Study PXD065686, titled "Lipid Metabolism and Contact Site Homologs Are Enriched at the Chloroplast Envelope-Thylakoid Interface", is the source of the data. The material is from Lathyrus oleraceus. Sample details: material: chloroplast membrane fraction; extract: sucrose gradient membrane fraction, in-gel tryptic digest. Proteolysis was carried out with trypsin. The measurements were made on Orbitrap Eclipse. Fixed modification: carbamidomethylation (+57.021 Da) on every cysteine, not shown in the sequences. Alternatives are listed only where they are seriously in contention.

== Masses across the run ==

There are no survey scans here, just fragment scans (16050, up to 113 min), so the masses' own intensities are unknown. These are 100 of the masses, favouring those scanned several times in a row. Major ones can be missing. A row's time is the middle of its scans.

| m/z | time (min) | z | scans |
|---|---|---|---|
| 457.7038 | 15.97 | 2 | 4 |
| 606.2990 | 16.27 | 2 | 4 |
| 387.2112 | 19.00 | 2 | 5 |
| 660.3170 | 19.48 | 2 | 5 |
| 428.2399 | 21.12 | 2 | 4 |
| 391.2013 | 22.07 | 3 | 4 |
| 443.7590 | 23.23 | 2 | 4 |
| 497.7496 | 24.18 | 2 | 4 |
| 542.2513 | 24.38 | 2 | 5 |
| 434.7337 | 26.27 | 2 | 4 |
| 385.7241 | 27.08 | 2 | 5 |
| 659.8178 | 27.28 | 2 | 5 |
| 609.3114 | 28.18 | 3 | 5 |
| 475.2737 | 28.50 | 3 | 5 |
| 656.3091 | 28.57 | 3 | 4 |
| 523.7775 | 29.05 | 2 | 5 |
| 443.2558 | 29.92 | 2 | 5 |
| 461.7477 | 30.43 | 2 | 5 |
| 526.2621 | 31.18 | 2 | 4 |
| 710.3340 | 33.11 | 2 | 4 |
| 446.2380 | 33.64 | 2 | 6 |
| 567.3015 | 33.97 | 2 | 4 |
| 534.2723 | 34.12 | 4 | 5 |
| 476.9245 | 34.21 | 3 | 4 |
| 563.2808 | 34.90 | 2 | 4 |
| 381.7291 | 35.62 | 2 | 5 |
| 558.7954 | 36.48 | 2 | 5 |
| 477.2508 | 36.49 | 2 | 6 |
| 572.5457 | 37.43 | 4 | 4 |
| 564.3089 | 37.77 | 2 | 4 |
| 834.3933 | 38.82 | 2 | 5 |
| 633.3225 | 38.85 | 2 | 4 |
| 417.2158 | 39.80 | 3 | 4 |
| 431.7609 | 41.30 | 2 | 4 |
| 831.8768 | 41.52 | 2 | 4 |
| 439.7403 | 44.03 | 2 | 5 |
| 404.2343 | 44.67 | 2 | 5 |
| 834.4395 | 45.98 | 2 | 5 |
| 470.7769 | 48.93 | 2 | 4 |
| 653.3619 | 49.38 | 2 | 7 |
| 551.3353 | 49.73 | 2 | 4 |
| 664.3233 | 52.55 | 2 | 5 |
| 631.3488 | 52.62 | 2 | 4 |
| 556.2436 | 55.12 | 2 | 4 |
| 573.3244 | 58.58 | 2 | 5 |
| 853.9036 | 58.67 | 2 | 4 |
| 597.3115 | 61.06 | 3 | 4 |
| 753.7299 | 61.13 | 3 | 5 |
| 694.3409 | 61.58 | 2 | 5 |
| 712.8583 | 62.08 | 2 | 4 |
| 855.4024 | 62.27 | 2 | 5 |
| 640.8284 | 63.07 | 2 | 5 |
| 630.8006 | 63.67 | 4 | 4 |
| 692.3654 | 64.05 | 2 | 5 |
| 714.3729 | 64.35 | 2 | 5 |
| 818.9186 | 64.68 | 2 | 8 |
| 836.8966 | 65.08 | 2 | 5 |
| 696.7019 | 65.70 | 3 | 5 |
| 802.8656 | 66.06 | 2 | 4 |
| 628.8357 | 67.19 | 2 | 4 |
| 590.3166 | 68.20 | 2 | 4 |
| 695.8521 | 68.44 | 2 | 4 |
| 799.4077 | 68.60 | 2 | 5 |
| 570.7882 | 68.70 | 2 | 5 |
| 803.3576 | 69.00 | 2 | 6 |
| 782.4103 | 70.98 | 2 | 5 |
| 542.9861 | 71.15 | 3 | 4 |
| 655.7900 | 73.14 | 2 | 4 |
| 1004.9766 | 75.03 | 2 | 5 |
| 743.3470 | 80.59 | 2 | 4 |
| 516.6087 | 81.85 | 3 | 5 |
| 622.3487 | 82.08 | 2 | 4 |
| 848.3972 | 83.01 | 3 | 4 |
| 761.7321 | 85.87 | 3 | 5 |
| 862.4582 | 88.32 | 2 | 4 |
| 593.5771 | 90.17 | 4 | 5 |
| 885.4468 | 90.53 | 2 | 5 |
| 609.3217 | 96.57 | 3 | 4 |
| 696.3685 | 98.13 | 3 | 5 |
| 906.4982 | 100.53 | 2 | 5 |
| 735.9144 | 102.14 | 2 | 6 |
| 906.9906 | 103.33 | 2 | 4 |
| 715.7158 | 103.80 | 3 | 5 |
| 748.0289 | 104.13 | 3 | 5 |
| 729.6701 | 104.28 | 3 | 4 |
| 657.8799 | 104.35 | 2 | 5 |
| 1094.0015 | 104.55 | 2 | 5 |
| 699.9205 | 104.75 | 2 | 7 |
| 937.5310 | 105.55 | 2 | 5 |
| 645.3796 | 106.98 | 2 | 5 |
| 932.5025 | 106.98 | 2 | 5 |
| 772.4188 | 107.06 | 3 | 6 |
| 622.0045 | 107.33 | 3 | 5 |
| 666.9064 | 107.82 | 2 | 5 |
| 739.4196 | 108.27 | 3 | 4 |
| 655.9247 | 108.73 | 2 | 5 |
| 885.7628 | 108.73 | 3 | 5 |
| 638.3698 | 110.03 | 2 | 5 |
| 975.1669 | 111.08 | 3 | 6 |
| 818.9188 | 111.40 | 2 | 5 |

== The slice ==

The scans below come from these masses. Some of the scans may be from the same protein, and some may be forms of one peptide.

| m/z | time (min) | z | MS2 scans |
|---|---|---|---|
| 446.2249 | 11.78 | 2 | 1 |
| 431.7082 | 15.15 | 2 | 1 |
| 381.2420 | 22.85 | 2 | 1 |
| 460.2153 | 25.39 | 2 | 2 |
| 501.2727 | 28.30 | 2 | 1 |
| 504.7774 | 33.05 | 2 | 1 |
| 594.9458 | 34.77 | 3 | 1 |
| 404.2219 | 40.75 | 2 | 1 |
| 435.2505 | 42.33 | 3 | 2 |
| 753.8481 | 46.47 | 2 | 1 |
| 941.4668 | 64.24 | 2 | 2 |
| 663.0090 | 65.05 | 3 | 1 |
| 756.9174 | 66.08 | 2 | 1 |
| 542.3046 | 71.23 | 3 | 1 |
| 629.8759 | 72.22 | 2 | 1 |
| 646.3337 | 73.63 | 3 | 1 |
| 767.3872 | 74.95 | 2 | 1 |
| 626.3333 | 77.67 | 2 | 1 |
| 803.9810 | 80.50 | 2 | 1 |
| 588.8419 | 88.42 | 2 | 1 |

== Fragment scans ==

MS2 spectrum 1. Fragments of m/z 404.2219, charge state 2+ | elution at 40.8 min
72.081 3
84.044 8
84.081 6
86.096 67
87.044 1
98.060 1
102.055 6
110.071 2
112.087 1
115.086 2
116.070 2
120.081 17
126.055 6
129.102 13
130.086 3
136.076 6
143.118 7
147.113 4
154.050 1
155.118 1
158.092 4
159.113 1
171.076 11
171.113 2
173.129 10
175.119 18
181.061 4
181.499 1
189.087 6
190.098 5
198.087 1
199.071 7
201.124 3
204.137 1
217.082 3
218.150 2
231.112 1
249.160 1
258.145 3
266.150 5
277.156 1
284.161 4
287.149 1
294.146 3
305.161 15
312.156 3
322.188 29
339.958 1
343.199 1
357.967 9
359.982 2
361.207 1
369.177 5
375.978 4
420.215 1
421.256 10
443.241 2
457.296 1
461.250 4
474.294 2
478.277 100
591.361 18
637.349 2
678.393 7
Assignment: ESIGVFR
Probability: 99%
Ion assignments:
72.081 3 immonium V
84.044 8 immonium E-H2O
84.081 6 unassigned
86.096 67 immonium L/I
87.044 1 unassigned
98.060 1 unassigned
102.055 6 a1
110.071 2 unassigned
112.087 1 immonium R-NH3
115.086 2 unassigned
116.070 2 unassigned
120.081 17 immonium F
126.055 6 unassigned
129.102 13 unassigned
130.086 3 unassigned
136.076 6 unassigned
143.118 7 IG-CO internal
147.113 4 unassigned
154.050 1 unassigned
155.118 1 unassigned
158.092 4 y1-NH3
159.113 1 unassigned
171.076 11 unassigned
171.113 2 IG internal
173.129 10 SI-CO internal
175.119 18 y1
181.061 4 unassigned
181.499 1 unassigned
189.087 6 a2
190.098 5 unassigned
198.087 1 unassigned
199.071 7 b2-H2O
201.124 3 SI internal
204.137 1 unassigned
217.082 3 b2
218.150 2 unassigned
231.112 1 unassigned
249.160 1 unassigned
258.145 3 SIG internal
266.150 5 unassigned
277.156 1 unassigned
284.161 4 unassigned
287.149 1 unassigned
294.146 3 unassigned
305.161 15 y2-NH3
312.156 3 b3-H2O
322.188 29 y2
339.958 1 unassigned
343.199 1 unassigned
357.967 9 unassigned
359.982 2 unassigned
361.207 1 unassigned
369.177 5 b4-H2O
375.978 4 unassigned
420.215 1 unassigned
421.256 10 y3
443.241 2 unassigned
457.296 1 unassigned
461.250 4 y4-NH3
474.294 2 unassigned
478.277 100 y4
591.361 18 y5
637.349 2 unassigned
678.393 7 y6

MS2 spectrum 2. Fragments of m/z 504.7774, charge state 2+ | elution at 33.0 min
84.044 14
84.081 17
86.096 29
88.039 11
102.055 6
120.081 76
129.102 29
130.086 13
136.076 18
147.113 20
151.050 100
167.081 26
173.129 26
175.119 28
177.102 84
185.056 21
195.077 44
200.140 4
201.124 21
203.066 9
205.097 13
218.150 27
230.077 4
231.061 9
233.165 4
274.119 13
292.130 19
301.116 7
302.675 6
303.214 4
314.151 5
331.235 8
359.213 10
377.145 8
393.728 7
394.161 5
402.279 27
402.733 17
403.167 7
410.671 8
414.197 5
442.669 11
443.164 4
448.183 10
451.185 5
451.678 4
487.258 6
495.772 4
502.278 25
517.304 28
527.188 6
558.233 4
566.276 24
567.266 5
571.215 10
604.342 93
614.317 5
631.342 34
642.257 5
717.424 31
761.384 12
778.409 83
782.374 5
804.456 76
Assignment: GFSISDVKR
Probability: 99%
Ion assignments:
84.044 14 unassigned
84.081 17 immonium K-NH3
86.096 29 immonium L/I
88.039 11 immonium D
102.055 6 unassigned
120.081 76 immonium F
129.102 29 unassigned
130.086 13 unassigned
136.076 18 unassigned
147.113 20 unassigned
151.050 100 unassigned
167.081 26 unassigned
173.129 26 SI-CO internal
175.119 28 y1
177.102 84 a2
185.056 21 SD-H2O internal
195.077 44 unassigned
200.140 4 unassigned
201.124 21 SI internal
203.066 9 SD internal
205.097 13 b2
218.150 27 unassigned
230.077 4 unassigned
231.061 9 unassigned
233.165 4 unassigned
274.119 13 b3-H2O
292.130 19 b3
301.116 7 unassigned
302.675 6 y5^2
303.214 4 y2
314.151 5 unassigned
331.235 8 unassigned
359.213 10 y6^2
377.145 8 unassigned
393.728 7 y7-H2O^2
394.161 5 unassigned
402.279 27 y3
402.733 17 y7^2
403.167 7 unassigned
410.671 8 unassigned
414.197 5 unassigned
442.669 11 unassigned
443.164 4 unassigned
448.183 10 unassigned
451.185 5 unassigned
451.678 4 unassigned
487.258 6 unassigned
495.772 4 precursor-H2O^2
502.278 25 unassigned
517.304 28 y4
527.188 6 unassigned
558.233 4 unassigned
566.276 24 unassigned
567.266 5 unassigned
571.215 10 unassigned
604.342 93 y5
614.317 5 unassigned
631.342 34 unassigned
642.257 5 unassigned
717.424 31 y6
761.384 12 unassigned
778.409 83 unassigned
782.374 5 unassigned
804.456 76 y7

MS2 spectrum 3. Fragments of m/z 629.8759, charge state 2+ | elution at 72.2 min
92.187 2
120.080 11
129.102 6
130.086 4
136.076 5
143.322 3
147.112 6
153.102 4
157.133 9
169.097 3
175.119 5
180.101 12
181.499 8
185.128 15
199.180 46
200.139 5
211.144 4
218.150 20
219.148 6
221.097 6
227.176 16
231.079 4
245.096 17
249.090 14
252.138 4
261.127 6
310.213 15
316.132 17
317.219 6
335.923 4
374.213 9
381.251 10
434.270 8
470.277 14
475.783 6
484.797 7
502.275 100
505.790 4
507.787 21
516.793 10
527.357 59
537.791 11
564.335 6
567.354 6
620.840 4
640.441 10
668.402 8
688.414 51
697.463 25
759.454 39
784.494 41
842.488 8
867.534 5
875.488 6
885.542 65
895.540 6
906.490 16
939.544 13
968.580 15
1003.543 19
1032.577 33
Assignment: LLM(+15.99)TSGLPLVAK
Probability: 99%
Ion assignments:
92.187 2 unassigned
120.080 11 unassigned
129.102 6 y1-H2O
130.086 4 y1-NH3
136.076 5 unassigned
143.322 3 unassigned
147.112 6 y1
153.102 4 unassigned
157.133 9 unassigned
169.097 3 unassigned
175.119 5 unassigned
180.101 12 unassigned
181.499 8 unassigned
185.128 15 unassigned
199.180 46 a2
200.139 5 y2-H2O
211.144 4 LP internal
218.150 20 y2
219.148 6 unassigned
221.097 6 M(+15.99)T-CO internal
227.176 16 b2
231.079 4 M(+15.99)T-H2O internal
245.096 17 unassigned
249.090 14 M(+15.99)T internal
252.138 4 unassigned
261.127 6 LM(+15.99) internal
310.213 15 b3-CH4SO
316.132 17 unassigned
317.219 6 y3
335.923 4 unassigned
374.213 9 b3
381.251 10 GLPL internal
434.270 8 y9-H2O^2
470.277 14 unassigned
475.783 6 unassigned
484.797 7 y10-CH4SO^2
502.275 100 unassigned
505.790 4 unassigned
507.787 21 y10-H2O^2
516.793 10 y10^2
527.357 59 y5
537.791 11 unassigned
564.335 6 y11-H2O^2
567.354 6 unassigned
620.840 4 unassigned
640.441 10 y6
668.402 8 b7-CH4SO
688.414 51 unassigned
697.463 25 y7
759.454 39 unassigned
784.494 41 y8
842.488 8 unassigned
867.534 5 y9-H2O
875.488 6 unassigned
885.542 65 y9
895.540 6 unassigned
906.490 16 unassigned
939.544 13 unassigned
968.580 15 y10-CH4SO
1003.543 19 unassigned
1032.577 33 y10

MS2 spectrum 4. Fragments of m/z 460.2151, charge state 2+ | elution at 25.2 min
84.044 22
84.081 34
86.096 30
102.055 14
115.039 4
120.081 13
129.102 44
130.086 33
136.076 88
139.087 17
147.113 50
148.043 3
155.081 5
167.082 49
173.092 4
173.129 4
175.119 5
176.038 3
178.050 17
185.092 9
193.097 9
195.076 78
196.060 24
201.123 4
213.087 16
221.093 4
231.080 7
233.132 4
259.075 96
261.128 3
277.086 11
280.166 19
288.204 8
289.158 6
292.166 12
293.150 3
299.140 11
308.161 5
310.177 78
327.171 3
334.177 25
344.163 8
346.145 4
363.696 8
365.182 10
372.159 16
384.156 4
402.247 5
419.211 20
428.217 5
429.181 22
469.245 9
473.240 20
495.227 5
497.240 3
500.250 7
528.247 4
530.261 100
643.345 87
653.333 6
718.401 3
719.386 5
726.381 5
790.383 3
Assignment: EM(+15.99)LGYYK
Probability: 99%
Ion assignments:
84.044 22 immonium E-H2O
84.081 34 immonium K-NH3
86.096 30 immonium L/I
102.055 14 a1
115.039 4 unassigned
120.081 13 unassigned
129.102 44 y1-H2O
130.086 33 y1-NH3
136.076 88 immonium Y
139.087 17 unassigned
147.113 50 y1
148.043 3 unassigned
155.081 5 unassigned
167.082 49 unassigned
173.092 4 unassigned
173.129 4 unassigned
175.119 5 unassigned
176.038 3 unassigned
178.050 17 unassigned
185.092 9 unassigned
193.097 9 GY-CO internal
195.076 78 unassigned
196.060 24 unassigned
201.123 4 unassigned
213.087 16 b2-CH4SO
221.093 4 GY internal
231.080 7 unassigned
233.132 4 M(+15.99)L-CO internal
259.075 96 b2-H2O
261.128 3 M(+15.99)L internal
277.086 11 b2
280.166 19 unassigned
288.204 8 unassigned
289.158 6 unassigned
292.166 12 y2-H2O
293.150 3 y2-NH3
299.140 11 unassigned
308.161 5 unassigned
310.177 78 y2
327.171 3 unassigned
334.177 25 LGY internal
344.163 8 unassigned
346.145 4 unassigned
363.696 8 unassigned
365.182 10 unassigned
372.159 16 b3-H2O
384.156 4 GYY internal
402.247 5 unassigned
419.211 20 unassigned
428.217 5 precursor-CH4SO^2
429.181 22 b4-H2O
469.245 9 unassigned
473.240 20 y3
495.227 5 unassigned
497.240 3 LGYY internal
500.250 7 unassigned
528.247 4 unassigned
530.261 100 y4
643.345 87 y5
653.333 6 unassigned
718.401 3 unassigned
719.386 5 unassigned
726.381 5 y6-CH4SO
790.383 3 y6

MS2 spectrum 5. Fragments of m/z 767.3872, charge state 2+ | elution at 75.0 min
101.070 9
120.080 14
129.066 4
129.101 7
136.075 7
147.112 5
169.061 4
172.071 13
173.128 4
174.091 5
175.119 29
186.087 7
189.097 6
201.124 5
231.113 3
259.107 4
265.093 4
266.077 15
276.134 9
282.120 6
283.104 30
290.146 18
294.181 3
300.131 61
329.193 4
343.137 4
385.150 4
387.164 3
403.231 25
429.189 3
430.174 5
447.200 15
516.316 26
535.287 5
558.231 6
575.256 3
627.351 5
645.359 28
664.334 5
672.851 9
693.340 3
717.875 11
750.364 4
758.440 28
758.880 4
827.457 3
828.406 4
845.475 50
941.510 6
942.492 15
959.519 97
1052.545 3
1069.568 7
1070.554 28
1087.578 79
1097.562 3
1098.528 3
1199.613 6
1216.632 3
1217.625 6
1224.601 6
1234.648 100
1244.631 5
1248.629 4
Assignment: NGQFQNSLELLDR
Probability: 99%
Ion assignments:
101.070 9 immonium Q
120.080 14 immonium F
129.066 4 unassigned
129.101 7 unassigned
136.075 7 unassigned
147.112 5 unassigned
169.061 4 unassigned
172.071 13 b2
173.128 4 SL-CO internal
174.091 5 unassigned
175.119 29 y1
186.087 7 GQ internal
189.097 6 unassigned
201.124 5 SL internal
231.113 3 unassigned
259.107 4 unassigned
265.093 4 unassigned
266.077 15 unassigned
276.134 9 QF internal
282.120 6 b3-H2O
283.104 30 b3-NH3
290.146 18 y2
294.181 3 unassigned
300.131 61 b3
329.193 4 unassigned
343.137 4 unassigned
385.150 4 unassigned
387.164 3 unassigned
403.231 25 y3
429.189 3 b4-H2O
430.174 5 b4-NH3
447.200 15 b4
516.316 26 y4
535.287 5 y9-H2O^2
558.231 6 b5-NH3
575.256 3 b5
627.351 5 y5-H2O
645.359 28 y5
664.334 5 unassigned
672.851 9 y11-H2O^2
693.340 3 unassigned
717.875 11 unassigned
750.364 4 unassigned
758.440 28 y6
758.880 4 precursor-NH3^2
827.457 3 y7-H2O
828.406 4 unassigned
845.475 50 y7
941.510 6 y8-H2O
942.492 15 y8-NH3
959.519 97 y8
1052.545 3 unassigned
1069.568 7 y9-H2O
1070.554 28 y9-NH3
1087.578 79 y9
1097.562 3 unassigned
1098.528 3 unassigned
1199.613 6 unassigned
1216.632 3 y10-H2O
1217.625 6 y10-NH3
1224.601 6 unassigned
1234.648 100 y10
1244.631 5 b11
1248.629 4 unassigned

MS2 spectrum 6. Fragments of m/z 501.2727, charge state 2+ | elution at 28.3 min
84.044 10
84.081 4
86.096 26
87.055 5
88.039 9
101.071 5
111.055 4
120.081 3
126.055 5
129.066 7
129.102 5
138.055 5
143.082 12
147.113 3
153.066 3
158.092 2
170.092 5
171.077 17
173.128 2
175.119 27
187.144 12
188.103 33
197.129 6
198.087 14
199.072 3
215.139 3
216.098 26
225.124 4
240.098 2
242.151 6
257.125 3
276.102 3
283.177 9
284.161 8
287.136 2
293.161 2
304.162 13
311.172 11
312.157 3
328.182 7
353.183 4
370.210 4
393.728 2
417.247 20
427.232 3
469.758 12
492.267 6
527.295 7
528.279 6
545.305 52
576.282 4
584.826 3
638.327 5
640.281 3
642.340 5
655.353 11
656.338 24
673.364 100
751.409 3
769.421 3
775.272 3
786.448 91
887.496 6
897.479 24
Assignment: NTLQQLER
Probability: 99%
Ion assignments:
84.044 10 immonium E-H2O
84.081 4 unassigned
86.096 26 immonium L/I
87.055 5 a1
88.039 9 unassigned
101.071 5 immonium Q
111.055 4 unassigned
120.081 3 unassigned
126.055 5 unassigned
129.066 7 unassigned
129.102 5 unassigned
138.055 5 unassigned
143.082 12 unassigned
147.113 3 unassigned
153.066 3 unassigned
158.092 2 y1-NH3
170.092 5 unassigned
171.077 17 unassigned
173.128 2 unassigned
175.119 27 y1
187.144 12 TL-CO internal
188.103 33 a2
197.129 6 TL-H2O internal
198.087 14 b2-H2O
199.072 3 b2-NH3
215.139 3 TL internal
216.098 26 b2
225.124 4 unassigned
240.098 2 unassigned
242.151 6 LQ internal
257.125 3 QQ internal
276.102 3 unassigned
283.177 9 unassigned
284.161 8 unassigned
287.136 2 y2-NH3
293.161 2 unassigned
304.162 13 y2
311.172 11 b3-H2O
312.157 3 b3-NH3
328.182 7 y5-H2O^2
353.183 4 unassigned
370.210 4 LQQ internal
393.728 2 y6^2
417.247 20 y3
427.232 3 unassigned
469.758 12 unassigned
492.267 6 precursor-H2O^2
527.295 7 y4-H2O
528.279 6 y4-NH3
545.305 52 y4
576.282 4 unassigned
584.826 3 unassigned
638.327 5 unassigned
640.281 3 unassigned
642.340 5 unassigned
655.353 11 y5-H2O
656.338 24 y5-NH3
673.364 100 y5
751.409 3 unassigned
769.421 3 y6-NH3
775.272 3 unassigned
786.448 91 y6
887.496 6 y7
897.479 24 unassigned

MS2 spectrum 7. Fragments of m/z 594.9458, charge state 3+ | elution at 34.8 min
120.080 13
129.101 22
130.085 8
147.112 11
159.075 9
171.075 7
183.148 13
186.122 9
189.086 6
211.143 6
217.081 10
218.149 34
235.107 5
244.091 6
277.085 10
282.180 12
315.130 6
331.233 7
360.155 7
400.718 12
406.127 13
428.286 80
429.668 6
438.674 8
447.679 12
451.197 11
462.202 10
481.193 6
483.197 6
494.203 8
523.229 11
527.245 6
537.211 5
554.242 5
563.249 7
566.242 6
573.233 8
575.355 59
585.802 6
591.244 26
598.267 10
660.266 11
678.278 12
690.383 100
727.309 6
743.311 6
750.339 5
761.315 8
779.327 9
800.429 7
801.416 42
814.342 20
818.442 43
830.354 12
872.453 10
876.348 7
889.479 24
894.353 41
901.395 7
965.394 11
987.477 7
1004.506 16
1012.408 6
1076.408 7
Assignment: GKM(+15.99)EESTDAQDFPIAK
Probability: 99%
Ion assignments:
120.080 13 immonium F
129.101 22 y1-H2O
130.085 8 y1-NH3
147.112 11 y1
159.075 9 unassigned
171.075 7 ST-H2O internal
183.148 13 PI-CO internal
186.122 9 b2
189.086 6 ST internal
211.143 6 PI internal
217.081 10 ES internal
218.149 34 y2
235.107 5 unassigned
244.091 6 QD internal
277.085 10 M(+15.99)E internal
282.180 12 PIA internal
315.130 6 DAQ internal
331.233 7 y3
360.155 7 DFP internal
400.718 12 y7-H2O^2
406.127 13 M(+15.99)EE internal
428.286 80 y4
429.668 6 unassigned
438.674 8 b8-H2O^2
447.679 12 b8^2
451.197 11 unassigned
462.202 10 b4
481.193 6 unassigned
483.197 6 b9^2
494.203 8 unassigned
523.229 11 unassigned
527.245 6 b5-CH4SO
537.211 5 unassigned
554.242 5 unassigned
563.249 7 a5
566.242 6 unassigned
573.233 8 b5-H2O
575.355 59 y5
585.802 6 unassigned
591.244 26 b5
598.267 10 unassigned
660.266 11 b6-H2O
678.278 12 b6
690.383 100 y6
727.309 6 unassigned
743.311 6 unassigned
750.339 5 unassigned
761.315 8 b7-H2O
779.327 9 b7
800.429 7 y7-H2O
801.416 42 y7-NH3
814.342 20 unassigned
818.442 43 y7
830.354 12 b8-CH4SO
872.453 10 y8-NH3
876.348 7 b8-H2O
889.479 24 y8
894.353 41 b8
901.395 7 b9-CH4SO
965.394 11 b9
987.477 7 y9-NH3
1004.506 16 y9
1012.408 6 unassigned
1076.408 7 unassigned

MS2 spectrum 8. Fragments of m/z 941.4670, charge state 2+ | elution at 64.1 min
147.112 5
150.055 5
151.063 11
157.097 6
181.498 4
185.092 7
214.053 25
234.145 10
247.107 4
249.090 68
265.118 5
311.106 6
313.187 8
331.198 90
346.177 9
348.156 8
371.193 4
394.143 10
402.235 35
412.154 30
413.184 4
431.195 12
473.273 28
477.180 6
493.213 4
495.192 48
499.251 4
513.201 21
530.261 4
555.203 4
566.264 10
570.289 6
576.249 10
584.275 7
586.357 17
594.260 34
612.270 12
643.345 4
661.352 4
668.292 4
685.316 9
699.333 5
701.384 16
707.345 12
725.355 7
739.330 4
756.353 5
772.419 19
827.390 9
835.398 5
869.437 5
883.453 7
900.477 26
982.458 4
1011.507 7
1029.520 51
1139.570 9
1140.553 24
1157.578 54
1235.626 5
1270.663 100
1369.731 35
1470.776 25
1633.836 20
Assignment: TM(+15.99)YTVLQEQADIAAPSK
Probability: 99%
Ion assignments:
147.112 5 y1
150.055 5 unassigned
151.063 11 unassigned
157.097 6 unassigned
181.498 4 unassigned
185.092 7 b2-CH4SO
214.053 25 unassigned
234.145 10 y2
247.107 4 YT-H2O internal
249.090 68 b2
265.118 5 YT internal
311.106 6 M(+15.99)Y internal
313.187 8 y3-H2O
331.198 90 y3
346.177 9 unassigned
348.156 8 b3-CH4SO
371.193 4 LQE internal
394.143 10 b3-H2O
402.235 35 y4
412.154 30 b3
413.184 4 unassigned
431.195 12 unassigned
473.273 28 y5
477.180 6 unassigned
493.213 4 unassigned
495.192 48 b4-H2O
499.251 4 LQEQ internal
513.201 21 b4
530.261 4 unassigned
555.203 4 unassigned
566.264 10 unassigned
570.289 6 y11-H2O^2
576.249 10 unassigned
584.275 7 a5
586.357 17 y6
594.260 34 b5-H2O
612.270 12 b5
643.345 4 unassigned
661.352 4 b6-CH4SO
668.292 4 unassigned
685.316 9 unassigned
699.333 5 unassigned
701.384 16 y7
707.345 12 b6-H2O
725.355 7 b6
739.330 4 unassigned
756.353 5 unassigned
772.419 19 y8
827.390 9 unassigned
835.398 5 b7-H2O
869.437 5 unassigned
883.453 7 y9-NH3
900.477 26 y9
982.458 4 b8
1011.507 7 y10-H2O
1029.520 51 y10
1139.570 9 y11-H2O
1140.553 24 y11-NH3
1157.578 54 y11
1235.626 5 unassigned
1270.663 100 y12
1369.731 35 y13
1470.776 25 y14
1633.836 20 y15

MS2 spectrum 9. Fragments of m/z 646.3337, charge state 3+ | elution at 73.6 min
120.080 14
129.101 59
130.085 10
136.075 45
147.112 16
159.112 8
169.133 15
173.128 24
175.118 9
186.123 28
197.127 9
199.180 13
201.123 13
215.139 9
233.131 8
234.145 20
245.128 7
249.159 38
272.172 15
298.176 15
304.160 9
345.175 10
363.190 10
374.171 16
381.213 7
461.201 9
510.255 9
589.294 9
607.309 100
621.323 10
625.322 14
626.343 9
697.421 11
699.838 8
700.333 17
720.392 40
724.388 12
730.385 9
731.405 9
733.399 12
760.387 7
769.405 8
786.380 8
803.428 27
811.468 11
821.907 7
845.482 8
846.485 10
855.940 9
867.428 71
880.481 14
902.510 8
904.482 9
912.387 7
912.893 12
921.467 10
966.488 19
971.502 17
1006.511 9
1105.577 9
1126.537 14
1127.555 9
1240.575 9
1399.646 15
Assignment: GKPVTTLNCVM(+15.99)LPFESK
Probability: 99%
Ion assignments:
120.080 14 immonium F
129.101 59 y1-H2O
130.085 10 y1-NH3
136.075 45 unassigned
147.112 16 y1
159.112 8 unassigned
169.133 15 PV-CO internal
173.128 24 VT-CO internal
175.118 9 unassigned
186.123 28 b2
197.127 9 PV internal
199.180 13 unassigned
201.123 13 VT internal
215.139 9 TL internal
233.131 8 unassigned
234.145 20 y2
245.128 7 PF internal
249.159 38 unassigned
272.172 15 unassigned
298.176 15 PVT internal
304.160 9 y5^2
345.175 10 y3-H2O
363.190 10 y3
374.171 16 PFE internal
381.213 7 unassigned
461.201 9 PFES internal
510.255 9 y4
589.294 9 y5-H2O
607.309 100 y5
621.323 10 unassigned
625.322 14 unassigned
626.343 9 unassigned
697.421 11 b7
699.838 8 unassigned
700.333 17 unassigned
720.392 40 y6
724.388 12 unassigned
730.385 9 unassigned
731.405 9 unassigned
733.399 12 unassigned
760.387 7 unassigned
769.405 8 unassigned
786.380 8 unassigned
803.428 27 y7-CH4SO
811.468 11 b8
821.907 7 unassigned
845.482 8 unassigned
846.485 10 unassigned
855.940 9 unassigned
867.428 71 y7
880.481 14 unassigned
902.510 8 unassigned
904.482 9 unassigned
912.387 7 unassigned
912.893 12 unassigned
921.467 10 unassigned
966.488 19 y8
971.502 17 b9
1006.511 9 unassigned
1105.577 9 unassigned
1126.537 14 y9
1127.555 9 unassigned
1240.575 9 y10
1399.646 15 unassigned

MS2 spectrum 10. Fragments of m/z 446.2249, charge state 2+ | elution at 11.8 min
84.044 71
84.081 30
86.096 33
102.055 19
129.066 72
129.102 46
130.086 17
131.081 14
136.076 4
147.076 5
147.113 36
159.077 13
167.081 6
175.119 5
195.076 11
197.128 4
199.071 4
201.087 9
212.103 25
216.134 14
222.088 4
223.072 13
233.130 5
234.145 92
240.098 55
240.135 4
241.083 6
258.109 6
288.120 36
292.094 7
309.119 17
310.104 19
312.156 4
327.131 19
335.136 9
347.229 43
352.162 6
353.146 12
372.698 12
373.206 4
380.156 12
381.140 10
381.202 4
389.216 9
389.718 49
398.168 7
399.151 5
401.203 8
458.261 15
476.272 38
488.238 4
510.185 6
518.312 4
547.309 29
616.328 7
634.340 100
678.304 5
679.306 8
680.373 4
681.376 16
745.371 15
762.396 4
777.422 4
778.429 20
Assignment: EQSAEISK
Probability: 99%
Ion assignments:
84.044 71 immonium E-H2O
84.081 30 immonium K-NH3
86.096 33 immonium L/I
102.055 19 a1
129.066 72 unassigned
129.102 46 y1-H2O
130.086 17 y1-NH3
131.081 14 SA-CO internal
136.076 4 unassigned
147.076 5 unassigned
147.113 36 y1
159.077 13 SA internal
167.081 6 unassigned
175.119 5 unassigned
195.076 11 unassigned
197.128 4 unassigned
199.071 4 unassigned
201.087 9 AE internal
212.103 25 unassigned
216.134 14 y2-H2O
222.088 4 unassigned
223.072 13 unassigned
233.130 5 unassigned
234.145 92 y2
240.098 55 b2-H2O
240.135 4 unassigned
241.083 6 b2-NH3
258.109 6 b2
288.120 36 SAE internal
292.094 7 unassigned
309.119 17 unassigned
310.104 19 unassigned
312.156 4 unassigned
327.131 19 b3-H2O
335.136 9 unassigned
347.229 43 y3
352.162 6 unassigned
353.146 12 unassigned
372.698 12 y7-H2O^2
373.206 4 unassigned
380.156 12 unassigned
381.140 10 unassigned
381.202 4 unassigned
389.216 9 unassigned
389.718 49 unassigned
398.168 7 b4-H2O
399.151 5 b4-NH3
401.203 8 SAEI internal
458.261 15 y4-H2O
476.272 38 y4
488.238 4 unassigned
510.185 6 unassigned
518.312 4 unassigned
547.309 29 y5
616.328 7 y6-H2O
634.340 100 y6
678.304 5 unassigned
679.306 8 unassigned
680.373 4 unassigned
681.376 16 unassigned
745.371 15 y7-NH3
762.396 4 y7
777.422 4 unassigned
778.429 20 unassigned

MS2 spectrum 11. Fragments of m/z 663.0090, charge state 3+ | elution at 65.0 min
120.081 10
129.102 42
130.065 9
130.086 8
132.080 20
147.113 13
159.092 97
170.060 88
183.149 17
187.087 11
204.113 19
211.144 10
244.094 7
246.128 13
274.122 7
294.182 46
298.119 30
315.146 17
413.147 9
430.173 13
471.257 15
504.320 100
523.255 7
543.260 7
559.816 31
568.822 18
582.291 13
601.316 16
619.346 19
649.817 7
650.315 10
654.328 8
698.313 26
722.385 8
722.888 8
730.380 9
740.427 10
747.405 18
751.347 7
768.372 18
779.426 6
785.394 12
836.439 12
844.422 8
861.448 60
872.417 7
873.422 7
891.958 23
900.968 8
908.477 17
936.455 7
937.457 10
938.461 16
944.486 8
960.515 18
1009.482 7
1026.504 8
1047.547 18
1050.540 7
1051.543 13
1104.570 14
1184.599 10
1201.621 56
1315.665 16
Assignment: no confident match
Some peaks fit a peptide that may have been co-isolated: WQDIKNPGSVNQDPIFK [z=3] - y1 147.113, y2 294.182, b2 315.146, b3 430.173, y4 504.320, b4 543.260, y5 619.346, y6 747.405, b6 785.394, y7 861.448, y8 960.515, b9 1026.504, y9 1047.547, y10 1104.570, y11 1201.621, y12 1315.665

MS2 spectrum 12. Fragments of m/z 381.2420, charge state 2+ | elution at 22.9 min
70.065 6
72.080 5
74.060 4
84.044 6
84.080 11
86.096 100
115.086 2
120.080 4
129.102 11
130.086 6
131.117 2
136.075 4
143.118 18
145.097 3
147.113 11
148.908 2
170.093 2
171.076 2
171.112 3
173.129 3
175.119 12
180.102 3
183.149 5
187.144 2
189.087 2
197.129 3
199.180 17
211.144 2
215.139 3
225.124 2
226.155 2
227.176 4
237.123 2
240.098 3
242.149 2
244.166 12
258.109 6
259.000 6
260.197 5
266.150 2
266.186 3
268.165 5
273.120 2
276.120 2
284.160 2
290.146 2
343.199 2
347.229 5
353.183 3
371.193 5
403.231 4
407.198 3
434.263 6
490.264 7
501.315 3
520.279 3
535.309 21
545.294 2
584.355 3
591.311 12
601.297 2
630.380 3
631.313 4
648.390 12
Assignment: ILTSSIK
Probability: 25%
Next best: IITSSLK [25%]; LITSSLK [25%]; ILTSLSK [10%]
Ion assignments under the best match:
70.065 6 unassigned
72.080 5 unassigned
74.060 4 immonium T
84.044 6 unassigned
84.080 11 immonium K-NH3
86.096 100 immonium L/I
115.086 2 unassigned
120.080 4 unassigned
129.102 11 y1-H2O
130.086 6 y1-NH3
131.117 2 unassigned
136.075 4 unassigned
143.118 18 unassigned
145.097 3 unassigned
147.113 11 y1
148.908 2 unassigned
170.093 2 unassigned
171.076 2 TS-H2O internal
171.112 3 unassigned
173.129 3 unassigned
175.119 12 unassigned
180.102 3 unassigned
183.149 5 unassigned
187.144 2 LT-CO internal
189.087 2 TS internal
197.129 3 LT-H2O internal
199.180 17 a2
211.144 2 unassigned
215.139 3 LT internal
225.124 2 unassigned
226.155 2 unassigned
227.176 4 b2
237.123 2 unassigned
240.098 3 unassigned
242.149 2 unassigned
244.166 12 unassigned
258.109 6 TSS-H2O internal
259.000 6 unassigned
260.197 5 y2
266.150 2 unassigned
266.186 3 unassigned
268.165 5 unassigned
273.120 2 unassigned
276.120 2 TSS internal
284.160 2 unassigned
290.146 2 unassigned
343.199 2 unassigned
347.229 5 y3
353.183 3 unassigned
371.193 5 unassigned
403.231 4 unassigned
407.198 3 unassigned
434.263 6 y4
490.264 7 unassigned
501.315 3 unassigned
520.279 3 unassigned
535.309 21 y5
545.294 2 unassigned
584.355 3 unassigned
591.311 12 unassigned
601.297 2 unassigned
630.380 3 y6-H2O
631.313 4 unassigned
648.390 12 y6

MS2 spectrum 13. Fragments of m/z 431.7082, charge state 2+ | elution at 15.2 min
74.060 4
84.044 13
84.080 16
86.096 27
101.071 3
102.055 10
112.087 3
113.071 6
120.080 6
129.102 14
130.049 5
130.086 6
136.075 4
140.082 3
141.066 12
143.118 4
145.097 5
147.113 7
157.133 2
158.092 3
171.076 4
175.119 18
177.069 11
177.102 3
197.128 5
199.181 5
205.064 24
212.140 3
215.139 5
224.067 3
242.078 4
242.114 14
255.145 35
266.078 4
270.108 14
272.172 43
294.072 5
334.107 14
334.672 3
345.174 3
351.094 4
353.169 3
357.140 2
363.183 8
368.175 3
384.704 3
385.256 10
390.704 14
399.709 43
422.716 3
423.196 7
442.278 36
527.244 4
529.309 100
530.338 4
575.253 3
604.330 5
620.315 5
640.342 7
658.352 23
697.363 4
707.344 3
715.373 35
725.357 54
Assignment: M(+15.99)GESGLPR
Probability: 99%
Ion assignments:
74.060 4 unassigned
84.044 13 immonium E-H2O
84.080 16 unassigned
86.096 27 immonium L/I
101.071 3 unassigned
102.055 10 immonium E
112.087 3 immonium R-NH3
113.071 6 unassigned
120.080 6 unassigned
129.102 14 unassigned
130.049 5 unassigned
130.086 6 unassigned
136.075 4 unassigned
140.082 3 unassigned
141.066 12 b2-CH4SO
143.118 4 unassigned
145.097 5 unassigned
147.113 7 unassigned
157.133 2 unassigned
158.092 3 y1-NH3
171.076 4 unassigned
175.119 18 y1
177.069 11 a2
177.102 3 unassigned
197.128 5 unassigned
199.181 5 unassigned
205.064 24 b2
212.140 3 unassigned
215.139 5 unassigned
224.067 3 unassigned
242.078 4 unassigned
242.114 14 unassigned
255.145 35 y2-NH3
266.078 4 unassigned
270.108 14 b3-CH4SO
272.172 43 y2
294.072 5 unassigned
334.107 14 b3
334.672 3 unassigned
345.174 3 unassigned
351.094 4 unassigned
353.169 3 unassigned
357.140 2 b4-CH4SO
363.183 8 unassigned
368.175 3 unassigned
384.704 3 unassigned
385.256 10 y3
390.704 14 unassigned
399.709 43 precursor-CH4SO^2
422.716 3 unassigned
423.196 7 precursor-NH3^2
442.278 36 y4
527.244 4 b6-CH4SO
529.309 100 y5
530.338 4 unassigned
575.253 3 unassigned
604.330 5 unassigned
620.315 5 unassigned
640.342 7 y6-H2O
658.352 23 y6
697.363 4 y7-H2O
707.344 3 unassigned
715.373 35 y7
725.357 54 unassigned

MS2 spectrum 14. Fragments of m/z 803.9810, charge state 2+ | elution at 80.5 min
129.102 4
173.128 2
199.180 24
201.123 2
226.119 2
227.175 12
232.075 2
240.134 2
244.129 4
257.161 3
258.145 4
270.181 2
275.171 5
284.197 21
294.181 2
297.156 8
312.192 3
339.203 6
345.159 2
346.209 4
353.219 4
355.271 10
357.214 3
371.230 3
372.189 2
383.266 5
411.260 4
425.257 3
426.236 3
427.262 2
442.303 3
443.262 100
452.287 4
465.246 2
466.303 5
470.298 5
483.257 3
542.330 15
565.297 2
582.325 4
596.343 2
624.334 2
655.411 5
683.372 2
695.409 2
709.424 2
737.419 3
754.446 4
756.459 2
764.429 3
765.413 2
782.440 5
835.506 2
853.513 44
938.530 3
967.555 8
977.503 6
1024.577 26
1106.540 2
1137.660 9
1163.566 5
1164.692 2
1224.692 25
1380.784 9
Assignment: LIGVSLGNPTLVPAQK
Probability: 99%
Ion assignments:
129.102 4 y1-H2O
173.128 2 SL-CO internal
199.180 24 a2
201.123 2 SL internal
226.119 2 GVS-H2O internal
227.175 12 b2
232.075 2 unassigned
240.134 2 unassigned
244.129 4 GVS internal
257.161 3 y2-H2O
258.145 4 y2-NH3
270.181 2 IGV internal
275.171 5 y2
284.197 21 b3
294.181 2 PTL-H2O internal
297.156 8 PAQ internal
312.192 3 PTL internal
339.203 6 unassigned
345.159 2 unassigned
346.209 4 y3
353.219 4 unassigned
355.271 10 a4
357.214 3 IGVS internal
371.230 3 unassigned
372.189 2 SLGN internal
383.266 5 b4
411.260 4 PTLV internal
425.257 3 unassigned
426.236 3 y4-NH3
427.262 2 y8^2
442.303 3 a5
443.262 100 y4
452.287 4 b5-H2O
465.246 2 unassigned
466.303 5 unassigned
470.298 5 b5
483.257 3 unassigned
542.330 15 y5
565.297 2 unassigned
582.325 4 unassigned
596.343 2 unassigned
624.334 2 unassigned
655.411 5 y6
683.372 2 unassigned
695.409 2 unassigned
709.424 2 unassigned
737.419 3 b8-NH3
754.446 4 b8
756.459 2 y7
764.429 3 unassigned
765.413 2 unassigned
782.440 5 unassigned
835.506 2 y8-H2O
853.513 44 y8
938.530 3 unassigned
967.555 8 y9
977.503 6 unassigned
1024.577 26 y10
1106.540 2 unassigned
1137.660 9 y11
1163.566 5 unassigned
1164.692 2 b12
1224.692 25 y12
1380.784 9 y14

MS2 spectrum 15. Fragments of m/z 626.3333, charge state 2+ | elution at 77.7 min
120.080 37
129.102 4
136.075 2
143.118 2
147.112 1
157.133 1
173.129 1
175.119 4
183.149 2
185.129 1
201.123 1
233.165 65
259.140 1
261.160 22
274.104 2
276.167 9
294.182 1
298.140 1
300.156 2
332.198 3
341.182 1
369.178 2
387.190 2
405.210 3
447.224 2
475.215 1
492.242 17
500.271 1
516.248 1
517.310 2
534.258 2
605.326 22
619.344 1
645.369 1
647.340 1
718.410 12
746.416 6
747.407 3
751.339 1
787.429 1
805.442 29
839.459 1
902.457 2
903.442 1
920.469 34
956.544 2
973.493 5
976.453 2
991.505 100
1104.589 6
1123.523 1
Assignment: FLADSLLSETR
Probability: 99%
Ion assignments:
120.080 37 immonium F
129.102 4 unassigned
136.075 2 unassigned
143.118 2 unassigned
147.112 1 unassigned
157.133 1 LA-CO internal
173.129 1 SL-CO internal
175.119 4 y1
183.149 2 unassigned
185.129 1 LA internal
201.123 1 SL internal
233.165 65 a2
259.140 1 y2-NH3
261.160 22 b2
274.104 2 ADS internal
276.167 9 y2
294.182 1 unassigned
298.140 1 unassigned
300.156 2 LAD internal
332.198 3 b3
341.182 1 unassigned
369.178 2 unassigned
387.190 2 LADS internal
405.210 3 y3
447.224 2 b4
475.215 1 y4-NH3
492.242 17 y4
500.271 1 unassigned
516.248 1 b5-H2O
517.310 2 unassigned
534.258 2 b5
605.326 22 y5
619.344 1 a6
645.369 1 unassigned
647.340 1 b6
718.410 12 y6
746.416 6 unassigned
747.407 3 unassigned
751.339 1 unassigned
787.429 1 y7-H2O
805.442 29 y7
839.459 1 unassigned
902.457 2 y8-H2O
903.442 1 y8-NH3
920.469 34 y8
956.544 2 unassigned
973.493 5 y9-H2O
976.453 2 unassigned
991.505 100 y9
1104.589 6 y10
1123.523 1 unassigned

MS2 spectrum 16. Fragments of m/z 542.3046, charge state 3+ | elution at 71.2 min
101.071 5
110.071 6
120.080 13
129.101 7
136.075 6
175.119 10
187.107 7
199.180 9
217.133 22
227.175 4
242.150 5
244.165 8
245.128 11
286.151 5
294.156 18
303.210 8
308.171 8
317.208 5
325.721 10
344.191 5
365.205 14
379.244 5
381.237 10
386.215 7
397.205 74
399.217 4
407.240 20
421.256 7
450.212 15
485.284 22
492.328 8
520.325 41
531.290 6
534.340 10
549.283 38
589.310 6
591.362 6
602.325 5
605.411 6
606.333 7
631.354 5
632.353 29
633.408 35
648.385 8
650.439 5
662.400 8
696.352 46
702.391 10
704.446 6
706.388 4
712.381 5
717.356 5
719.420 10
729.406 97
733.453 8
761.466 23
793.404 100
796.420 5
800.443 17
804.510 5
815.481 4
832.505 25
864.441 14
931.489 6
Assignment: VGHILLQAPFVM(+15.99)QR
Probability: 99%
Ion assignments:
101.071 5 immonium Q
110.071 6 immonium H
120.080 13 immonium F
129.101 7 a2
136.075 6 unassigned
175.119 10 y1
187.107 7 unassigned
199.180 9 IL-CO internal
217.133 22 PF-CO internal
227.175 4 IL internal
242.150 5 LQ internal
244.165 8 unassigned
245.128 11 PF internal
286.151 5 y2-NH3
294.156 18 b3
303.210 8 unassigned
308.171 8 GHI internal
317.208 5 b6^2
325.721 10 unassigned
344.191 5 unassigned
365.205 14 y6-CH4SO^2
379.244 5 a4
381.237 10 b7^2
386.215 7 y3-CH4SO
397.205 74 y6^2
399.217 4 unassigned
407.240 20 b4
421.256 7 GHIL internal
450.212 15 y3
485.284 22 y4-CH4SO
492.328 8 a5
520.325 41 b5
531.290 6 unassigned
534.340 10 unassigned
549.283 38 y4
589.310 6 unassigned
591.362 6 unassigned
602.325 5 unassigned
605.411 6 a6
606.333 7 unassigned
631.354 5 unassigned
632.353 29 y5-CH4SO
633.408 35 b6
648.385 8 unassigned
650.439 5 unassigned
662.400 8 unassigned
696.352 46 y5
702.391 10 unassigned
704.446 6 unassigned
706.388 4 unassigned
712.381 5 unassigned
717.356 5 unassigned
719.420 10 unassigned
729.406 97 y6-CH4SO
733.453 8 unassigned
761.466 23 b7
793.404 100 y6
796.420 5 unassigned
800.443 17 y7-CH4SO
804.510 5 a8
815.481 4 b8-NH3
832.505 25 b8
864.441 14 y7
931.489 6 unassigned

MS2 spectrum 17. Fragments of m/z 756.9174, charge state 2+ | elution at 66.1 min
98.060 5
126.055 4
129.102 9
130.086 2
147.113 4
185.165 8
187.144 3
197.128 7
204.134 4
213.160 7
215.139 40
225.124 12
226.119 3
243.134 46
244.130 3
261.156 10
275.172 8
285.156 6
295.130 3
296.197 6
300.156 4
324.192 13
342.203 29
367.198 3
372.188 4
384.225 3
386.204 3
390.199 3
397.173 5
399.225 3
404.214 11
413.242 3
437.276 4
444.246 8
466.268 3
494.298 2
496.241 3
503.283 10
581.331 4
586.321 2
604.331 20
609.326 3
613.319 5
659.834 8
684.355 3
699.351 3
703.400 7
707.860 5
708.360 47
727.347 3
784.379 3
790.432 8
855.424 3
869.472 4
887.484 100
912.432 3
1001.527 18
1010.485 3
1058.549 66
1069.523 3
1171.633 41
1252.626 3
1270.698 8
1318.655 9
Assignment: ELVLGNPSVTVEAGK
Probability: 99%
Ion assignments:
98.060 5 unassigned
126.055 4 unassigned
129.102 9 y1-H2O
130.086 2 y1-NH3
147.113 4 y1
185.165 8 LV-CO internal
187.144 3 unassigned
197.128 7 unassigned
204.134 4 y2
213.160 7 LV internal
215.139 40 a2
225.124 12 b2-H2O
226.119 3 unassigned
243.134 46 b2
244.130 3 unassigned
261.156 10 unassigned
275.172 8 y3
285.156 6 LGN internal
295.130 3 unassigned
296.197 6 unassigned
300.156 4 VEA internal
324.192 13 b3-H2O
342.203 29 b3
367.198 3 unassigned
372.188 4 unassigned
384.225 3 VLGN internal
386.204 3 y4-H2O
390.199 3 unassigned
397.173 5 unassigned
399.225 3 unassigned
404.214 11 y4
413.242 3 unassigned
437.276 4 b4-H2O
444.246 8 y9^2
466.268 3 unassigned
494.298 2 b5-H2O
496.241 3 unassigned
503.283 10 y5
581.331 4 unassigned
586.321 2 y12^2
604.331 20 y6
609.326 3 b6-NH3
613.319 5 PSVTVE internal
659.834 8 unassigned
684.355 3 unassigned
699.351 3 unassigned
703.400 7 y7
707.860 5 unassigned
708.360 47 unassigned
727.347 3 unassigned
784.379 3 unassigned
790.432 8 y8
855.424 3 unassigned
869.472 4 y9-H2O
887.484 100 y9
912.432 3 unassigned
1001.527 18 y10
1010.485 3 unassigned
1058.549 66 y11
1069.523 3 unassigned
1171.633 41 y12
1252.626 3 unassigned
1270.698 8 y13
1318.655 9 unassigned

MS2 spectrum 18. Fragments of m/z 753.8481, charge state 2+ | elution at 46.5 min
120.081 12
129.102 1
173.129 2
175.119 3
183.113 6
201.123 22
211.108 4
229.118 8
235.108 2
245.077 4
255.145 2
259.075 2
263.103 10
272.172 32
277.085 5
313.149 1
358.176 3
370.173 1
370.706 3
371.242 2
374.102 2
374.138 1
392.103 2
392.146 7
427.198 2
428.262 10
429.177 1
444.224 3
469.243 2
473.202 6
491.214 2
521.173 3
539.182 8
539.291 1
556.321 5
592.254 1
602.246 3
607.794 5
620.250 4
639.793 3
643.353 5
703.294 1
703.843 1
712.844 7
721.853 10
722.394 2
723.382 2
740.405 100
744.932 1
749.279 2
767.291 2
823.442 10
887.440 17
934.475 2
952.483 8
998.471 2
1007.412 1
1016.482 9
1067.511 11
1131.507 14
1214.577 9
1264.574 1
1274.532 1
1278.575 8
Assignment: EVFDEM(+15.99)PSQGVPR
Probability: 99%
Ion assignments:
120.081 12 immonium F
129.102 1 unassigned
173.129 2 unassigned
175.119 3 y1
183.113 6 unassigned
201.123 22 a2
211.108 4 b2-H2O
229.118 8 b2
235.108 2 FD-CO internal
245.077 4 DE internal
255.145 2 y2-NH3
259.075 2 EM(+15.99)-H2O internal
263.103 10 FD internal
272.172 32 y2
277.085 5 EM(+15.99) internal
313.149 1 PSQ internal
358.176 3 b3-H2O
370.173 1 PSQG internal
370.706 3 y7^2
371.242 2 y3
374.102 2 unassigned
374.138 1 EM(+15.99)P internal
392.103 2 unassigned
392.146 7 FDE internal
427.198 2 unassigned
428.262 10 y4
429.177 1 unassigned
444.224 3 y8^2
469.243 2 PSQGV internal
473.202 6 b4-H2O
491.214 2 b4
521.173 3 unassigned
539.182 8 FDEM(+15.99) internal
539.291 1 y5-NH3
556.321 5 y5
592.254 1 unassigned
602.246 3 b5-H2O
607.794 5 y11-CH4SO^2
620.250 4 unassigned
639.793 3 y11^2
643.353 5 y6
703.294 1 b6-CH4SO
703.843 1 unassigned
712.844 7 unassigned
721.853 10 precursor-CH4SO^2
722.394 2 y7-H2O
723.382 2 y7-NH3
740.405 100 y7
744.932 1 unassigned
749.279 2 b6-H2O
767.291 2 b6
823.442 10 y8-CH4SO
887.440 17 y8
934.475 2 unassigned
952.483 8 y9-CH4SO
998.471 2 y9-H2O
1007.412 1 unassigned
1016.482 9 y9
1067.511 11 y10-CH4SO
1131.507 14 y10
1214.577 9 y11-CH4SO
1264.574 1 unassigned
1274.532 1 unassigned
1278.575 8 y11

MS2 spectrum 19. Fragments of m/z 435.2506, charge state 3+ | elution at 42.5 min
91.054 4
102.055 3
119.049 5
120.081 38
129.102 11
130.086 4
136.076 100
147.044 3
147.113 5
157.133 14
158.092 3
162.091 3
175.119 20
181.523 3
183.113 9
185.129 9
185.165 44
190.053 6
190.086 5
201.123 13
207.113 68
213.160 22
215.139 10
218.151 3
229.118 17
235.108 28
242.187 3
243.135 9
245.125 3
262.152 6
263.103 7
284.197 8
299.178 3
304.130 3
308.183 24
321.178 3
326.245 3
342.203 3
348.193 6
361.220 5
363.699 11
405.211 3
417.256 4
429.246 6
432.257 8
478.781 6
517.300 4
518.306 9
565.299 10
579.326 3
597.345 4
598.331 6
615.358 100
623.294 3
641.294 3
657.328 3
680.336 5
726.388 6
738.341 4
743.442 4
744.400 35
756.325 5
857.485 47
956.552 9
Assignment: YALVLEPTNKR
Probability: 99%
Ion assignments:
91.054 4 unassigned
102.055 3 immonium E
119.049 5 unassigned
120.081 38 unassigned
129.102 11 unassigned
130.086 4 unassigned
136.076 100 immonium Y
147.044 3 unassigned
147.113 5 unassigned
157.133 14 AL-CO internal
158.092 3 y1-NH3
162.091 3 unassigned
175.119 20 y1
181.523 3 unassigned
183.113 9 unassigned
185.129 9 AL internal
185.165 44 LV-CO internal
190.053 6 unassigned
190.086 5 unassigned
201.123 13 unassigned
207.113 68 a2
213.160 22 LV internal
215.139 10 LE-CO internal
218.151 3 unassigned
229.118 17 unassigned
235.108 28 b2
242.187 3 unassigned
243.135 9 LE internal
245.125 3 unassigned
262.152 6 unassigned
263.103 7 unassigned
284.197 8 ALV internal
299.178 3 y5-H2O^2
304.130 3 unassigned
308.183 24 y5^2
321.178 3 unassigned
326.245 3 LVL internal
342.203 3 VLE internal
348.193 6 b3
361.220 5 unassigned
363.699 11 y6-H2O^2
405.211 3 unassigned
417.256 4 y3
429.246 6 y7^2
432.257 8 unassigned
478.781 6 y8^2
517.300 4 unassigned
518.306 9 y4
565.299 10 unassigned
579.326 3 unassigned
597.345 4 y5-H2O
598.331 6 y5-NH3
615.358 100 y5
623.294 3 unassigned
641.294 3 unassigned
657.328 3 unassigned
680.336 5 unassigned
726.388 6 y6-H2O
738.341 4 unassigned
743.442 4 unassigned
744.400 35 y6
756.325 5 unassigned
857.485 47 y7
956.552 9 y8

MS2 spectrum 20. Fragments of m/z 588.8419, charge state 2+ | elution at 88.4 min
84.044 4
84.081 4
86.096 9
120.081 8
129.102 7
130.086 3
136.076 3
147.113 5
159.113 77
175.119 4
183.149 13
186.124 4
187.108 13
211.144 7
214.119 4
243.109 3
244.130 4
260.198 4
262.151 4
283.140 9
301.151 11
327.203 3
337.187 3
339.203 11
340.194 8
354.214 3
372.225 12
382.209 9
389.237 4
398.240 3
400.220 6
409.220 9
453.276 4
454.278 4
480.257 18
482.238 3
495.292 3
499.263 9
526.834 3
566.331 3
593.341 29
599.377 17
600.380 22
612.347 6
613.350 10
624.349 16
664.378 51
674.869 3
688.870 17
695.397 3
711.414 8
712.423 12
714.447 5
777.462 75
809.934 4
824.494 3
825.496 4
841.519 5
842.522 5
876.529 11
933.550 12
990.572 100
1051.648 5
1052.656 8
Assignment: SVGGVLALAFSR
Probability: 99%
Ion assignments:
84.044 4 unassigned
84.081 4 unassigned
86.096 9 immonium L/I
120.081 8 immonium F
129.102 7 unassigned
130.086 3 unassigned
136.076 3 unassigned
147.113 5 unassigned
159.113 77 a2
175.119 4 y1
183.149 13 unassigned
186.124 4 unassigned
187.108 13 b2
211.144 7 unassigned
214.119 4 VGG internal
243.109 3 unassigned
244.130 4 b3
260.198 4 unassigned
262.151 4 y2
283.140 9 b4-H2O
301.151 11 b4
327.203 3 GGVL internal
337.187 3 unassigned
339.203 11 unassigned
340.194 8 unassigned
354.214 3 unassigned
372.225 12 a5
382.209 9 b5-H2O
389.237 4 y7^2
398.240 3 unassigned
400.220 6 b5
409.220 9 y3
453.276 4 unassigned
454.278 4 unassigned
480.257 18 y4
482.238 3 unassigned
495.292 3 b6-H2O
499.263 9 unassigned
526.834 3 unassigned
566.331 3 b7-H2O
593.341 29 y5
599.377 17 unassigned
600.380 22 unassigned
612.347 6 unassigned
613.350 10 unassigned
624.349 16 unassigned
664.378 51 y6
674.869 3 unassigned
688.870 17 unassigned
695.397 3 unassigned
711.414 8 unassigned
712.423 12 unassigned
714.447 5 unassigned
777.462 75 y7
809.934 4 unassigned
824.494 3 unassigned
825.496 4 unassigned
841.519 5 unassigned
842.522 5 unassigned
876.529 11 y8
933.550 12 y9
990.572 100 y10
1051.648 5 unassigned
1052.656 8 unassigned
Likely co-fragmented peptide: KQNQLVPLQIPLELK [z=3] - y1 147.113, y2 260.198, b4 499.263, y5 599.377, b5 612.347, b6 711.414

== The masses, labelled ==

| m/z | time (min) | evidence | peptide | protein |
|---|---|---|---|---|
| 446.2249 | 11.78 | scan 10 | EQSAEISK | TOC64 |
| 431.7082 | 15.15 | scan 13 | M(+15.99)GESGLPR | Pentatricopeptide repeat-containing protein (A0A9D5APR3) |
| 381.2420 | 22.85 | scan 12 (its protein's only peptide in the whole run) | ILTSSIK (I or L uncertain) | Inositol hexakisphosphate and diphosphoinositol-pentakisphosphate kinase (A0A9D4Y7F5) (rests on one peptide) |
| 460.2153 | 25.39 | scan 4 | EM(+15.99)LGYYK | TOC64 |
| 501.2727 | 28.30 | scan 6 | NTLQQLER | Protein TRIGALACTOSYLDIACYLGLYCEROL 1 (A0A9D4WXI2) |
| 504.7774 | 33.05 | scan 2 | GFSISDVKR | Protein DETOXIFICATION (A0A9D4Y6A6) |
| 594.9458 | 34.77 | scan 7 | GKM(+15.99)EESTDAQDFPIAK | Pentatricopeptide repeat-containing protein (A0A9D5APR3) |
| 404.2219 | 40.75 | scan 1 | ESIGVFR | Pentatricopeptide repeat-containing protein (A0A9D5APR3) |
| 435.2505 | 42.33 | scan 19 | YALVLEPTNKR | TOC64 |
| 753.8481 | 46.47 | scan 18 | EVFDEM(+15.99)PSQGVPR | Pentatricopeptide repeat-containing protein (A0A9D5APR3) |
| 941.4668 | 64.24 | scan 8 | TM(+15.99)YTVLQEQADIAAPSK | TOC64 |
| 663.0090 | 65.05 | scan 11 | no label | - |
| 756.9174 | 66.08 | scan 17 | ELVLGNPSVTVEAGK | Pentatricopeptide repeat-containing protein (A0A9D5APR3) |
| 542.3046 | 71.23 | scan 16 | VGHILLQAPFVM(+15.99)QR | TOC64 |
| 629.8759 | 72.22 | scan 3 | LLM(+15.99)TSGLPLVAK | FAD/NAD(P)-binding oxidoreductase family protein (A0A9D4XS06) |
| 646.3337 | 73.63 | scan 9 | GKPVTTLNCVM(+15.99)LPFESK | DNA gyrase subunit B (A0A9D4XYK5) |
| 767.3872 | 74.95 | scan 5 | NGQFQNSLELLDR | Pentatricopeptide repeat-containing protein (A0A9D5APR3) |
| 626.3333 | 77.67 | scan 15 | FLADSLLSETR | FAD/NAD(P)-binding oxidoreductase family protein (A0A9D4XS06) |
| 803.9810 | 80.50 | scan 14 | LIGVSLGNPTLVPAQK | Protein DETOXIFICATION (A0A9D4Y6A6) |
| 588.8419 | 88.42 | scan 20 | SVGGVLALAFSR | Protein TRIGALACTOSYLDIACYLGLYCEROL 1 (A0A9D4WXI2) |

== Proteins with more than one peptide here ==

- Scans 1, 5, 7, 13, 17 and 18: 6 peptides of Pentatricopeptide repeat-containing protein (KIW84_041768, A0A9D5APR3). These scans cover residues 54-68, 159-171, 186-198, 332-338, 515-522 and 752-767 of its 861 residues.
- Scans 2 and 14: 2 peptides of Protein DETOXIFICATION (KIW84_020029, A0A9D4Y6A6). These scans cover residues 127-135 and 269-284 of its 598 residues.
- Scans 3 and 15: 2 peptides of FAD/NAD(P)-binding oxidoreductase family protein (KIW84_030314, A0A9D4XS06). These scans cover residues 198-208 and 255-266 of its 485 residues.
- Scans 4, 8, 10, 16 and 19: 5 peptides of Translocon at the outer membrane of chloroplasts 64 (TOC64, Q9MUK5). These scans cover residues 218-231, 449-465, 474-481, 556-562 and 570-580 of its 593 residues.
- Scans 6 and 20: 2 peptides of Protein TRIGALACTOSYLDIACYLGLYCEROL 1 (KIW84_056171, A0A9D4WXI2). These scans cover residues 130-137 and 173-184 of its 355 residues.